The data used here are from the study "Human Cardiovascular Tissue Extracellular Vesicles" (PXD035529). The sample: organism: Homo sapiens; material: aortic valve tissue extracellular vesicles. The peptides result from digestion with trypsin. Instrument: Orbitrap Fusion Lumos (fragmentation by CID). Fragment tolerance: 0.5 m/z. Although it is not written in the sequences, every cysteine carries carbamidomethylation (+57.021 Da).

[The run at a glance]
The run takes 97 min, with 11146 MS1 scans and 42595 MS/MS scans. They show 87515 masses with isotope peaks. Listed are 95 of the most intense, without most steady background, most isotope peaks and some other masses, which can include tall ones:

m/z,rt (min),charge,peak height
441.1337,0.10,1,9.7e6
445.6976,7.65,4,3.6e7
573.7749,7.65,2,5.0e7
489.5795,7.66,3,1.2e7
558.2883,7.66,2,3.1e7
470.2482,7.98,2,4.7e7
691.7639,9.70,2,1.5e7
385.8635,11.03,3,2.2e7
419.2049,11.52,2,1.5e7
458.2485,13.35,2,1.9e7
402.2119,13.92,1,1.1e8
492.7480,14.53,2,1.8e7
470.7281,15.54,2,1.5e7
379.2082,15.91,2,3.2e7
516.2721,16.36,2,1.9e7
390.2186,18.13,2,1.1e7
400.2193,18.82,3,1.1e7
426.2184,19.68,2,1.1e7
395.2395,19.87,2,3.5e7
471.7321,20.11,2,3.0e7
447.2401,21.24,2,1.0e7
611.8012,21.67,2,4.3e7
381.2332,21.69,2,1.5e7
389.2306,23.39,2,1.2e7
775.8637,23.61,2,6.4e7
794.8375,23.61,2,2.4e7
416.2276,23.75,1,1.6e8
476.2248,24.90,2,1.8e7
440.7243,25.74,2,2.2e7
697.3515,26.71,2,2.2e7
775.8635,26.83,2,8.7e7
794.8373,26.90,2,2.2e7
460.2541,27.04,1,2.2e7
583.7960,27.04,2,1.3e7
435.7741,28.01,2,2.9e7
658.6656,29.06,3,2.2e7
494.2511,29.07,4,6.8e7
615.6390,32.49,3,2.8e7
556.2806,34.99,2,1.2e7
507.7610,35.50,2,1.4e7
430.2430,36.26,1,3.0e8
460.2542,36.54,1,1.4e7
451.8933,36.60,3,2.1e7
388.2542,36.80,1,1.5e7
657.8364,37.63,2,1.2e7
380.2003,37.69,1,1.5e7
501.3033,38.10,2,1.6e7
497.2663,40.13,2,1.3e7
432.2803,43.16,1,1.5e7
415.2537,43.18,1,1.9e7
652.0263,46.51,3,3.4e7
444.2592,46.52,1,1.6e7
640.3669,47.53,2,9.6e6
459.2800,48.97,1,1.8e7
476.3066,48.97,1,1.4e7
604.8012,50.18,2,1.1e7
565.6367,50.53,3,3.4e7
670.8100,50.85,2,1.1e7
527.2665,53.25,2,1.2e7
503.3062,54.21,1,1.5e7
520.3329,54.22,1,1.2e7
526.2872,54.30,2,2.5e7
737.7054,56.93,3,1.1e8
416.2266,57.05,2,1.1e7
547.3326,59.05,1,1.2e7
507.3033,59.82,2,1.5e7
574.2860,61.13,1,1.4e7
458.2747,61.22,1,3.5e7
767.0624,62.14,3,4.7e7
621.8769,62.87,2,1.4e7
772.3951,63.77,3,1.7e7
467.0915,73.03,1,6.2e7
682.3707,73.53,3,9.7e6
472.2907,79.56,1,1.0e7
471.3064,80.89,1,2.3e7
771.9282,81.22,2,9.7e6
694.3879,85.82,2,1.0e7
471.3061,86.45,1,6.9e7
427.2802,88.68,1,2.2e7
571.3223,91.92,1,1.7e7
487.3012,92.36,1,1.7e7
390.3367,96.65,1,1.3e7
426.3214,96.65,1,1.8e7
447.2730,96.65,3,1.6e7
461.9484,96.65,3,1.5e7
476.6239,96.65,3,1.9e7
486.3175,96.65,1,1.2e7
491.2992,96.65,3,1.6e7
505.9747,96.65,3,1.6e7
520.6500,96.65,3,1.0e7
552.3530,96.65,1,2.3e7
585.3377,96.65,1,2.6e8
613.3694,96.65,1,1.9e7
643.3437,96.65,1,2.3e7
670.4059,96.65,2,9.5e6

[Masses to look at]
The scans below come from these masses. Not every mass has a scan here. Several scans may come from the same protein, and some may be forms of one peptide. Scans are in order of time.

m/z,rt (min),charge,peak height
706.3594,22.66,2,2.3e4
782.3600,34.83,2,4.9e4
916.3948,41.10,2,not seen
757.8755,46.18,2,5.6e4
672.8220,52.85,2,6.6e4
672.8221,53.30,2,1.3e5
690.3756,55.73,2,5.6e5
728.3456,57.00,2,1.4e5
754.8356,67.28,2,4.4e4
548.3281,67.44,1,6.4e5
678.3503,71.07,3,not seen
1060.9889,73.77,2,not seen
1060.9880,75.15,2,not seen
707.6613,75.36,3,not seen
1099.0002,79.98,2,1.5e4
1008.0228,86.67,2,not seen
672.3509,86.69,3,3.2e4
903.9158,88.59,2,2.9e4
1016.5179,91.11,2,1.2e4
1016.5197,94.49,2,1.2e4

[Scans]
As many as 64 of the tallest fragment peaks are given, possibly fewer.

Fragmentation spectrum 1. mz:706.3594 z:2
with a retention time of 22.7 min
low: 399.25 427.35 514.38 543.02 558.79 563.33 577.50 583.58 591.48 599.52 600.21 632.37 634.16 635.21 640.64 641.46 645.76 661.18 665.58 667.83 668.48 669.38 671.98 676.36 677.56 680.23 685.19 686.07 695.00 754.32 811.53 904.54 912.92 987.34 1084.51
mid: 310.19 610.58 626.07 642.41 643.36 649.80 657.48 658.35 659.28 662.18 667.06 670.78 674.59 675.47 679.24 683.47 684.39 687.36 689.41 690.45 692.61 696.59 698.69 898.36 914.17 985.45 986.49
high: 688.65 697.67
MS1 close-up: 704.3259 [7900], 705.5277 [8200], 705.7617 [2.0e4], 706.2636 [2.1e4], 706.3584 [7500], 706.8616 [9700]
Proposed peptide: ITLVSSGSGTM(diox)GAAK
Chance of being right: 85%
Source protein: Flotillin-1 (FLOT1, O75955)
Peak labels:
310.19: b3-18
399.25: a4
427.35: b4
514.38: b5
649.80: y14^2
658.35: b7
697.67: parent-18^2
754.32: y8
898.36: y10
985.45: y11
986.49: y11 isotope
1084.51: y12

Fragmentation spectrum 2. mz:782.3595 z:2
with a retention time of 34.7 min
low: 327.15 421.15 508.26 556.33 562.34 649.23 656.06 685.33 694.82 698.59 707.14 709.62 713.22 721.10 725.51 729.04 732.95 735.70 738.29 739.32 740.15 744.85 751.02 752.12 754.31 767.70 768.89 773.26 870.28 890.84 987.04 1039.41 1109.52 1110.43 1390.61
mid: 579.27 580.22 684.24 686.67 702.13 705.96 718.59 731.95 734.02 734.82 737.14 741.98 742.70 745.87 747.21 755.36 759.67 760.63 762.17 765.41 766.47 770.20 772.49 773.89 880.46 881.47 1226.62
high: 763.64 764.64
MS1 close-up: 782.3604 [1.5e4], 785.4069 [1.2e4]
Proposed peptide: M(diox)YQTQVSDAGLYR
Chance of being right: 90%
Source protein: Prostaglandin F2 receptor negative regulator (PTGFRN, Q9P2B2)
Peak labels:
327.15: b2
508.26: y4
556.33: b4
562.34: y5-17
579.27: y5
684.24: b5
685.33: b5 isotope
755.36: a6
870.28: b7
880.46: y8
1039.41: b9-17
1109.52: y10
1226.62: b11

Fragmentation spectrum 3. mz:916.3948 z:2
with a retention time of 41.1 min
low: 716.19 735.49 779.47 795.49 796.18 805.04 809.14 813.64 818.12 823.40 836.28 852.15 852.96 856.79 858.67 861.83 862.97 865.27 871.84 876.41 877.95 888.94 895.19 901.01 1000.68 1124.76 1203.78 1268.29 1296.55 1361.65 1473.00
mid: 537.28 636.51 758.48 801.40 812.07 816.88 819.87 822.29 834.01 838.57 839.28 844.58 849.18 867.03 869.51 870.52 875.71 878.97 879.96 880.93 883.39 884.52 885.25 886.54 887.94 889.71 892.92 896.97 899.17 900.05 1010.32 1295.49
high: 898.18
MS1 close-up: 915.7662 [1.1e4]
Proposed peptide: AEQEGGM(diox)QFWVSSESK
Chance of being right: 35%
Source protein: CD109 antigen (CD109, Q6YHK3), if the peptide is right
Peak labels:
537.28: y5
636.51: y6
822.29: y7
823.40: y7 isotope
871.84: y15-18^2
880.93: y15^2
1010.32: b9
1295.49: b11
1296.55: b11 isotope

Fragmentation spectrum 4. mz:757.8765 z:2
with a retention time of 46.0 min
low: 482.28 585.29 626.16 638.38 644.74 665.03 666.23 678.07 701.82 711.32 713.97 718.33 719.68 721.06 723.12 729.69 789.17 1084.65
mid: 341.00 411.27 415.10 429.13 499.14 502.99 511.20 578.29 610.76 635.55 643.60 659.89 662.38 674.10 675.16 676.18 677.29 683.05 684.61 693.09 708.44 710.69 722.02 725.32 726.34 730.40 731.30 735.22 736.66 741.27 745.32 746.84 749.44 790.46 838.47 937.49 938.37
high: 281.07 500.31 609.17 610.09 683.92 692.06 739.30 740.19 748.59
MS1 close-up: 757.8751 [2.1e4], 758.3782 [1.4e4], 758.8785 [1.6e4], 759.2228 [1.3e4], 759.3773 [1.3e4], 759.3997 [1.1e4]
Proposed peptide: HNPTGAVLFM(ox)GQIN
Chance of being right: 99%
Source protein: Glia-derived nexin (SERPINE2, P07093)
Peak labels:
578.29: y5 or b6
677.29: b7
692.06: b13^2
725.32: y6
748.59: parent-18^2
790.46: b8
838.47: y7
937.49: y8
938.37: y8 isotope
1084.65: b10

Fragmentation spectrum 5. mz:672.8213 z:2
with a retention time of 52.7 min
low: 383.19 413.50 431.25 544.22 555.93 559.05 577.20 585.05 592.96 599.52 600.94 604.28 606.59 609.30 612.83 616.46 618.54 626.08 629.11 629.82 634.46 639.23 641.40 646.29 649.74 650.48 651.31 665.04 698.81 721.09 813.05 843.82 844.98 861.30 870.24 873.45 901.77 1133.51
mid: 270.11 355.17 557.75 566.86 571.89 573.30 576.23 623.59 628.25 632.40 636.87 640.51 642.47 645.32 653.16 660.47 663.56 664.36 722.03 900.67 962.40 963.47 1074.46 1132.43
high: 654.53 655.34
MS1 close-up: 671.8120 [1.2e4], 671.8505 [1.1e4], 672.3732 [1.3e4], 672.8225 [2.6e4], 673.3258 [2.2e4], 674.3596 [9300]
Proposed peptide: VLGITDM(diox)FDSSK
Chance of being right: 90%
Source protein: Glia-derived nexin (SERPINE2, P07093)
Peak labels:
270.11: b3
355.17: a4
383.19: b4
431.25: y7^2
566.86: y10^2
623.59: y11^2
663.56: parent-18^2
861.30: y7
962.40: y8
963.47: y8 isotope
1132.43: y10
1133.51: y10 isotope

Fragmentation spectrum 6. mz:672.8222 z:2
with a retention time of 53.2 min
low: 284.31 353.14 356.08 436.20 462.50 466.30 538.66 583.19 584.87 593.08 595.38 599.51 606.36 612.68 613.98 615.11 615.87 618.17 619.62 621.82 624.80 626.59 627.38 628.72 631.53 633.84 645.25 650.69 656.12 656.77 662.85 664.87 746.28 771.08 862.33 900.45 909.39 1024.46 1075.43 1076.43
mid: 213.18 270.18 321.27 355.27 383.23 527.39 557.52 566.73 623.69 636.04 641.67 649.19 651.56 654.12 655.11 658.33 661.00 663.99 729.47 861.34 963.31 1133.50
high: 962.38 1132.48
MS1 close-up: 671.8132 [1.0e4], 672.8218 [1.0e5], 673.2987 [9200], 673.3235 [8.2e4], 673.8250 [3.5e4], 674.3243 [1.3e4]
The same precursor as scan 5. Recurring here: scan 5's b3, b4, y7, y8, y10 and y10^2.
Proposed peptide: VLGITDM(diox)FDSSK
Chance of being right: 90%
Source protein: Glia-derived nexin (SERPINE2, P07093)
Peak labels:
213.18: b2
270.18: b3
321.27: y3
355.27: a4
383.23: b4
436.20: y4
466.30: b5-18
566.73: y10^2
583.19: y5
663.99: parent-18^2
746.28: y6
861.34: y7
862.33: y7 isotope
909.39: b8
962.38: y8
963.31: y8 isotope
1024.46: b9
1075.43: y9
1076.43: y9 isotope
1132.48: y10
1133.50: y10 isotope

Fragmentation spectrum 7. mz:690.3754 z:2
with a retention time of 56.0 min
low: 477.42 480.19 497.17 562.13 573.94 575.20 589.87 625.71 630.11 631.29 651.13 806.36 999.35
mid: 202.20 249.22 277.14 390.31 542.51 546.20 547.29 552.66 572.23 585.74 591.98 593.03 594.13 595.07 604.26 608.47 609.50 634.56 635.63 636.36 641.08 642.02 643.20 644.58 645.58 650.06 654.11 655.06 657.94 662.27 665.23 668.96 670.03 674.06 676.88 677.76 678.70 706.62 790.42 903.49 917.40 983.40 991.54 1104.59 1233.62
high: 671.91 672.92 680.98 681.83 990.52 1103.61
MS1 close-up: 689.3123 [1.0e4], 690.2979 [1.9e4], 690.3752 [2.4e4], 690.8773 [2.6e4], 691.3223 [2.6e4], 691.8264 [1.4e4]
Proposed peptide: YIISLDQDSVVK
Chance of being right: 99%
Source protein: Prostaglandin F2 receptor negative regulator (PTGFRN, Q9P2B2)
Peak labels:
249.22: a2
277.14: b2
390.31: b3
477.42: b4
572.23: b5-18
680.98: parent-18^2
790.42: y7
903.49: y8
990.52: y9
991.54: y9 isotope
1103.61: y10
1104.59: y10 isotope
1233.62: b11

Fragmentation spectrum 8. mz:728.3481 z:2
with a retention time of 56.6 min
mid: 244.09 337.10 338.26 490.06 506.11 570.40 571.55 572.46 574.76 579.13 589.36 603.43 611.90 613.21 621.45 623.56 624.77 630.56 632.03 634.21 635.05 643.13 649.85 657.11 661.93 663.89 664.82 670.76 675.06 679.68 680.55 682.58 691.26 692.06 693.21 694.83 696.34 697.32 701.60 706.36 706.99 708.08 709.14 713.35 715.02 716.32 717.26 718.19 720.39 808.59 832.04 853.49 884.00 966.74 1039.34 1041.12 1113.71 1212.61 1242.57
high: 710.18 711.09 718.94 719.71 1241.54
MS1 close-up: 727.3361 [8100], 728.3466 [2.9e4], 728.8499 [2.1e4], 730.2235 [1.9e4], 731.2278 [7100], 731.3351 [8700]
Proposed peptide: TIDSWM(diox)SIM(ox)VPK
Chance of being right: 75%
Other candidates: TIDSW(diox)MSIM(ox)VPK, probability 5%
Same sequence; the site is what is uncertain.
Source protein: Glia-derived nexin (SERPINE2, P07093), if the peptide is right
Peak labels under the best match:
244.09: y2
603.43: y5 or b5
621.45: y10^2
719.71: parent-18^2
853.49: y7 or b7
1113.71: b9
1212.61: b10
1241.54: y10
1242.57: y10 isotope

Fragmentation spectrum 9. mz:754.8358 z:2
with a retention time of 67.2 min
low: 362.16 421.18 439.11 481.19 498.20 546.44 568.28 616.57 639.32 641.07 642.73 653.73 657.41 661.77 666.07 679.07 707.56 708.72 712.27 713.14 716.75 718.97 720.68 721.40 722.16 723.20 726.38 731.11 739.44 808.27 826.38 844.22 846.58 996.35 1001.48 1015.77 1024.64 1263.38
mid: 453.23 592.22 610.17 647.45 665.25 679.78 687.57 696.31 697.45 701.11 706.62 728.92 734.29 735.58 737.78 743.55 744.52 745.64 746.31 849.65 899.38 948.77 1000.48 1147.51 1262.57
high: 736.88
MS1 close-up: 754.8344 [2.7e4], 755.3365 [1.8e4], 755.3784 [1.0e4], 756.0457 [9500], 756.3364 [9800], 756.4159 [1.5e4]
Proposed peptide: VFDFTFSPEEM(diox)K
Chance of being right: 85%
Source protein: Aldo-keto reductase family 1 member A1 (AKR1A1, P14550)
Peak labels:
362.16: b3
421.18: y3-18
439.11: y3
481.19: a4
568.28: y4
592.22: b5-18
610.17: b5
665.25: y5
666.07: y5 isotope
734.29: y6-18
739.44: b6-18
826.38: b7-18
899.38: y7
1000.48: y8
1001.48: y8 isotope
1147.51: y9
1262.57: y10
1263.38: y10 isotope

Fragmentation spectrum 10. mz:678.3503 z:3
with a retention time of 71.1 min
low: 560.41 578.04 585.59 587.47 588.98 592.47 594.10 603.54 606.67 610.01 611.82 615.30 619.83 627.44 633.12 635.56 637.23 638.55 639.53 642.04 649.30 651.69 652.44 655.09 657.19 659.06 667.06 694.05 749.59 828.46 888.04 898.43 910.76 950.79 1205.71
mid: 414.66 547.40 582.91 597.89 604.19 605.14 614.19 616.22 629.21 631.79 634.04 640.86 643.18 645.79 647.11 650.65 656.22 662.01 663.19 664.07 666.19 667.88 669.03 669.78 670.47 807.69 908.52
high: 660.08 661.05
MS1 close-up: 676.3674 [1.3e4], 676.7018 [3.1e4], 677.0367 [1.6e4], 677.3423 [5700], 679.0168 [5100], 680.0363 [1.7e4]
Proposed peptide: unidentified

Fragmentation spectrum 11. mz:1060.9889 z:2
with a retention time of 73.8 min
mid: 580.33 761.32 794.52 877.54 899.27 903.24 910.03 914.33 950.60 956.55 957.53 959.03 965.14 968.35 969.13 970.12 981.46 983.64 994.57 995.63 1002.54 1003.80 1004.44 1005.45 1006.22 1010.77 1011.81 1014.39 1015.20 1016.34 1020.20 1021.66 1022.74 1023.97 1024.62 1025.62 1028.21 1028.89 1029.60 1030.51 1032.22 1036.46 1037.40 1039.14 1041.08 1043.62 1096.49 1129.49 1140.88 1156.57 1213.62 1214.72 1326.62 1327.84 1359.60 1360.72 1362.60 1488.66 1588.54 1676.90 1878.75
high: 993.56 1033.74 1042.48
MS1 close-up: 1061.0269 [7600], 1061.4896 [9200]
Proposed peptide: ADAIYNM(ox)IGYPNFIM(diox)DPK
Chance of being right: 25%
Source protein: Endothelin-converting enzyme 1 (ECE1, P42892), if the peptide is right
Peak labels:
794.52: y13^2
993.56: y8
994.57: y8 isotope
1025.62: y17^2
1156.57: y9
1213.62: y10
1214.72: y10 isotope
1326.62: y11

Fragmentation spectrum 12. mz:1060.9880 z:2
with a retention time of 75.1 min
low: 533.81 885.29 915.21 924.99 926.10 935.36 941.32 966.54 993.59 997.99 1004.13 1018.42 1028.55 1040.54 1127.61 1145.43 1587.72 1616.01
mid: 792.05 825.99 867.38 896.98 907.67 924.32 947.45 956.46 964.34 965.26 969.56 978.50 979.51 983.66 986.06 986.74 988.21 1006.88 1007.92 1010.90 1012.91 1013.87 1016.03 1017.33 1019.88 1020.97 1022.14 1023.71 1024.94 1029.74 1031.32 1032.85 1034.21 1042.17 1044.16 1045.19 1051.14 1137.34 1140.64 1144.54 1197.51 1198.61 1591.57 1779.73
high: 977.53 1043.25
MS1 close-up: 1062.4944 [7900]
Proposed peptide: ADAIYNM(diox)IGYPNFIM(ox)DPK
Chance of being right: 40%
Source protein: Endothelin-converting enzyme 1 (ECE1, P42892), if the peptide is right
Peak labels:
924.32: b8
964.34: b9-17
977.53: y8
978.50: y8 isotope
1140.64: y9
1144.54: b10
1145.43: b10 isotope
1197.51: y10
1587.72: y13

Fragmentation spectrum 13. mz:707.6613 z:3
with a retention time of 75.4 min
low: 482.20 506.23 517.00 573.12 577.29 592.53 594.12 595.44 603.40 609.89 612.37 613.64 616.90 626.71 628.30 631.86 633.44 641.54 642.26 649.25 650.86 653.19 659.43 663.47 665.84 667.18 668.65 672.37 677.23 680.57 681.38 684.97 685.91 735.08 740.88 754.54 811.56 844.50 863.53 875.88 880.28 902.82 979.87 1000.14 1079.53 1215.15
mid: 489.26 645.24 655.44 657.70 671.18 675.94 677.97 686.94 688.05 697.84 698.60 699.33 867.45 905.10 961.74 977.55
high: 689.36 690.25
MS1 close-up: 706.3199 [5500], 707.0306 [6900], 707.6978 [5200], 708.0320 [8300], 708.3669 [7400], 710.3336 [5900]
Proposed peptide: ADAIYNM(diox)IGYPNFIM(ox)DPK
Chance of being right: 25%
Source protein: Endothelin-converting enzyme 1 (ECE1, P42892), if the peptide is right
Peak labels:
489.26: y8^2 or y4-17
506.23: y4
875.88: y14^2
880.28: y7
977.55: y8

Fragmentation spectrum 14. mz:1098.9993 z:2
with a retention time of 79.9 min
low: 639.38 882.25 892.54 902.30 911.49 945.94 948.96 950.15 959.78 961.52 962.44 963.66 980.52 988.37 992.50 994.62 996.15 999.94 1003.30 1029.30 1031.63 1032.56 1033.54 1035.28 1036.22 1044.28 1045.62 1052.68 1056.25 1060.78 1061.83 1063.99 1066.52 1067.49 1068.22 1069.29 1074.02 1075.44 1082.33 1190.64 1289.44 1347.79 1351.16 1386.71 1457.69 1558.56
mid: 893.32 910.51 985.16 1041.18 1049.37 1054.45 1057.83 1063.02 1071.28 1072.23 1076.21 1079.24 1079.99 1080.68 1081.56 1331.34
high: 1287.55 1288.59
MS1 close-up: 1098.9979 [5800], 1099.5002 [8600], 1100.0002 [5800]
Proposed peptide: VFNDYTAVPDLYFENAM(diox)R
Chance of being right: 35%
Source protein: Endothelin-converting enzyme 1 (ECE1, P42892), if the peptide is right
Peak labels:
639.38: b5
892.54: b8-18
893.32: b8-17
910.51: b8
911.49: b8 isotope
962.44: y7
1075.44: y8
1190.64: y9
1287.55: y10
1288.59: y10 isotope
1386.71: y11
1457.69: y12

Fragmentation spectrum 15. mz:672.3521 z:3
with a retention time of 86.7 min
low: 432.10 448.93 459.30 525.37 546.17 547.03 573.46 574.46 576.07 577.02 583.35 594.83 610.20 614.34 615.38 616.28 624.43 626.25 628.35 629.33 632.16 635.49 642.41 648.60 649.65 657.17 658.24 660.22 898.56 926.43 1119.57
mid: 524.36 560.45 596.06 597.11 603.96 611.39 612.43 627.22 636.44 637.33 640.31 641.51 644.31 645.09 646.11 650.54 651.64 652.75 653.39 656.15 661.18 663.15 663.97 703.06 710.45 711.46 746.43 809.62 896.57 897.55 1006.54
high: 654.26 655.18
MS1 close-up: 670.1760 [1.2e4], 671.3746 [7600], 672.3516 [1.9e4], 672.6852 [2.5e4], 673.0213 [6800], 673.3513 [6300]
Proposed peptide: VASSDLVNM(diox)GISVVSYTLK
Chance of being right: 35%
Source protein: Flotillin-1 (FLOT1, O75955), if the peptide is right
Peak labels:
448.93: y8^2
524.36: y4
525.37: y4 isotope
560.45: b11^2
573.46: b6
603.96: b12^2
611.39: y5
612.43: y5 isotope
644.31: b13-18^2 or a7
653.39: b13^2
654.26: b7-18
703.06: b14^2
710.45: y6
711.46: y6 isotope
746.43: b15^2
809.62: y7
896.57: y8
897.55: y8 isotope
1006.54: b10
1119.57: b11

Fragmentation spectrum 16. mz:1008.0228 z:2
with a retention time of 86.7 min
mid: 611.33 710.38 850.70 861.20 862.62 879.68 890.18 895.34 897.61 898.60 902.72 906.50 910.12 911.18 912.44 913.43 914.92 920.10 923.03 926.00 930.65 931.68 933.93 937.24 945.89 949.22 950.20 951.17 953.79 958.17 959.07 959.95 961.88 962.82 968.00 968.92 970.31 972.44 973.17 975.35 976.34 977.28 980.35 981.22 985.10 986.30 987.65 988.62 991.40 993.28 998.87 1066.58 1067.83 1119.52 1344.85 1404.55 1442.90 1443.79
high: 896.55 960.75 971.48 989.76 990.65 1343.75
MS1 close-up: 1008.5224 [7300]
Proposed peptide: VASSDLVNM(diox)GISVVSYTLK
Chance of being right: 90%
Source protein: Flotillin-1 (FLOT1, O75955)
Peak labels:
611.33: y5
710.38: y6
879.68: y16^2
896.55: y8
897.61: y8 isotope
923.03: y17^2
998.87: parent-18^2
1066.58: y10
1119.52: b11
1343.75: y12
1344.85: y12 isotope

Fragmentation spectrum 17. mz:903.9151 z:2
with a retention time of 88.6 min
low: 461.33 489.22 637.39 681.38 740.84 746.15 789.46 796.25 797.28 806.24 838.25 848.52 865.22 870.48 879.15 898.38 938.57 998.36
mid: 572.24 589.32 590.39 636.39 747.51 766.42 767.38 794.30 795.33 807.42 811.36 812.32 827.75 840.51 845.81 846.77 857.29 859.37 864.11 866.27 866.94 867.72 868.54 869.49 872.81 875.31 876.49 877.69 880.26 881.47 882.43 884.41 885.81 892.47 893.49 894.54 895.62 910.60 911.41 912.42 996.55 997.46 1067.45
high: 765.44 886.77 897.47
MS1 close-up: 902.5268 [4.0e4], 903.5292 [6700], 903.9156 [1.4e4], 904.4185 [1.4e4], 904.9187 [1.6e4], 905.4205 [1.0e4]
Proposed peptide: VFNDYTAVPDLYFEN
Chance of being right: 50%
Source protein: Endothelin-converting enzyme 1 (ECE1, P42892), if the peptide is right
Peak labels:
572.24: y4
811.36: b7
812.32: b7 isotope
892.47: b8-18
893.49: b8-17
894.54: b8-17 isotope
897.47: y7
898.38: y7 isotope
996.55: y8
997.46: y8 isotope
1067.45: y9

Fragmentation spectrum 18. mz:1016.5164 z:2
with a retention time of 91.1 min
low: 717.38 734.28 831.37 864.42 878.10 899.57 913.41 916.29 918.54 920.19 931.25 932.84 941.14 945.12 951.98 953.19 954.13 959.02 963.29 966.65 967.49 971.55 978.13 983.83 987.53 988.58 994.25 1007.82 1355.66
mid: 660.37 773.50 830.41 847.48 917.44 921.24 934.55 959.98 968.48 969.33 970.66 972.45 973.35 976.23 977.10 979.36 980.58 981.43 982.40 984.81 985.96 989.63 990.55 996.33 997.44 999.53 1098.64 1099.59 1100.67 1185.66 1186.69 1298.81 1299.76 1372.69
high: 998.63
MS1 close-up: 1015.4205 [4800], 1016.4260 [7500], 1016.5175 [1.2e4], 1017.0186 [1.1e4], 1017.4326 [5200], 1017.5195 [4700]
Proposed peptide: DM(diox)IDNLLSPDLIDGVLTR
Chance of being right: 35%
Source protein: Glia-derived nexin (SERPINE2, P07093), if the peptide is right
Peak labels:
660.37: y6
717.38: b6-17
734.28: b6
773.50: y7
830.41: b7-17
831.37: b7-17 isotope
847.48: b7
916.29: b8-18
917.44: b8-17
918.54: b8-17 isotope
934.55: b8
959.02: y17^2
1007.82: parent-18^2
1098.64: y10
1099.59: y10 isotope
1185.66: y11
1186.69: y11 isotope
1298.81: y12
1299.76: y12 isotope
1355.66: b12-17
1372.69: b12

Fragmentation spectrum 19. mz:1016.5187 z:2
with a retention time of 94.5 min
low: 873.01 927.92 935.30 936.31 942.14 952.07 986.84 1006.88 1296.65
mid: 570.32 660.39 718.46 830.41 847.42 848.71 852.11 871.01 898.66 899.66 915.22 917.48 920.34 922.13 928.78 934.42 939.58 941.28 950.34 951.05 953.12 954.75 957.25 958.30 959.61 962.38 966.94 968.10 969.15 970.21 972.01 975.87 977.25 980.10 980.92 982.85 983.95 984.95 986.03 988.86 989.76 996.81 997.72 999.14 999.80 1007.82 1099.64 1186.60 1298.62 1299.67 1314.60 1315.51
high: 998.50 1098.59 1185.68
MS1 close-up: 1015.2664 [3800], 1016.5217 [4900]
Proposed peptide: DM(diox)IDNLLSPDLIDGVLTR
Chance of being right: 35%
Source protein: Glia-derived nexin (SERPINE2, P07093), if the peptide is right
Peak labels:
660.39: y6
830.41: b7-17
847.42: b7
917.48: b8-17
934.42: b8
1007.82: parent-18^2
1098.59: y10
1099.64: y10 isotope
1185.68: y11
1186.60: y11 isotope
1298.62: y12
1299.67: y12 isotope

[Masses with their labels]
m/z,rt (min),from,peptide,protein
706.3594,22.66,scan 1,ITLVSSGSGTM(diox)GAAK,FLOT1
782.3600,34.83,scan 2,M(diox)YQTQVSDAGLYR,PTGFRN
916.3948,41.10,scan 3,AEQEGGM(diox)QFWVSSESK (only a guess),"CD109, if the peptide is right"
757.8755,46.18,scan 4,HNPTGAVLFM(ox)GQIN,SERPINE2
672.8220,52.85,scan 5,VLGITDM(diox)FDSSK,SERPINE2
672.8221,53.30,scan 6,VLGITDM(diox)FDSSK,SERPINE2
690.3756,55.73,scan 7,YIISLDQDSVVK,PTGFRN
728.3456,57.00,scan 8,TIDSWM(diox)SIM(ox)VPK (uncertain),"SERPINE2, if the peptide is right"
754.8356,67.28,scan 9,VFDFTFSPEEM(diox)K,AKR1A1
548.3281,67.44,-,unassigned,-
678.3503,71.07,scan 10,unassigned,-
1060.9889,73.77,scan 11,ADAIYNM(ox)IGYPNFIM(diox)DPK (only a guess),"ECE1, if the peptide is right"
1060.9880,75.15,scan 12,ADAIYNM(diox)IGYPNFIM(ox)DPK (only a guess),"ECE1, if the peptide is right"
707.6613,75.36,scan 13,ADAIYNM(diox)IGYPNFIM(ox)DPK (only a guess),"ECE1, if the peptide is right"
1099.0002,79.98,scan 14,VFNDYTAVPDLYFENAM(diox)R (only a guess),"ECE1, if the peptide is right"
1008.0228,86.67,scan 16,VASSDLVNM(diox)GISVVSYTLK,FLOT1
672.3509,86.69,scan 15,VASSDLVNM(diox)GISVVSYTLK (only a guess),"FLOT1, if the peptide is right"
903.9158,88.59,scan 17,VFNDYTAVPDLYFEN (uncertain),"ECE1, if the peptide is right"
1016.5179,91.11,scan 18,DM(diox)IDNLLSPDLIDGVLTR (only a guess),"SERPINE2, if the peptide is right"
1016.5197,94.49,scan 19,DM(diox)IDNLLSPDLIDGVLTR (only a guess),"SERPINE2, if the peptide is right"

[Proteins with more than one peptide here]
- Scans 1 and 16: 2 peptides of Flotillin-1 (FLOT1, O75955). These scans cover residues 134-152 and 378-392 of its 427 residues. Scan 15 may belong here too.
- Scans 2 and 7: 2 peptides of Prostaglandin F2 receptor negative regulator (PTGFRN, Q9P2B2). These scans cover residues 604-615 and 642-654 of its 879 residues.
- Scans 4, 5 and 6: 2 peptides of Glia-derived nexin (SERPINE2, P07093). These scans cover residues 310-321 and 383-396 of its 398 residues. Scans 8, 18 and 19 may belong here too.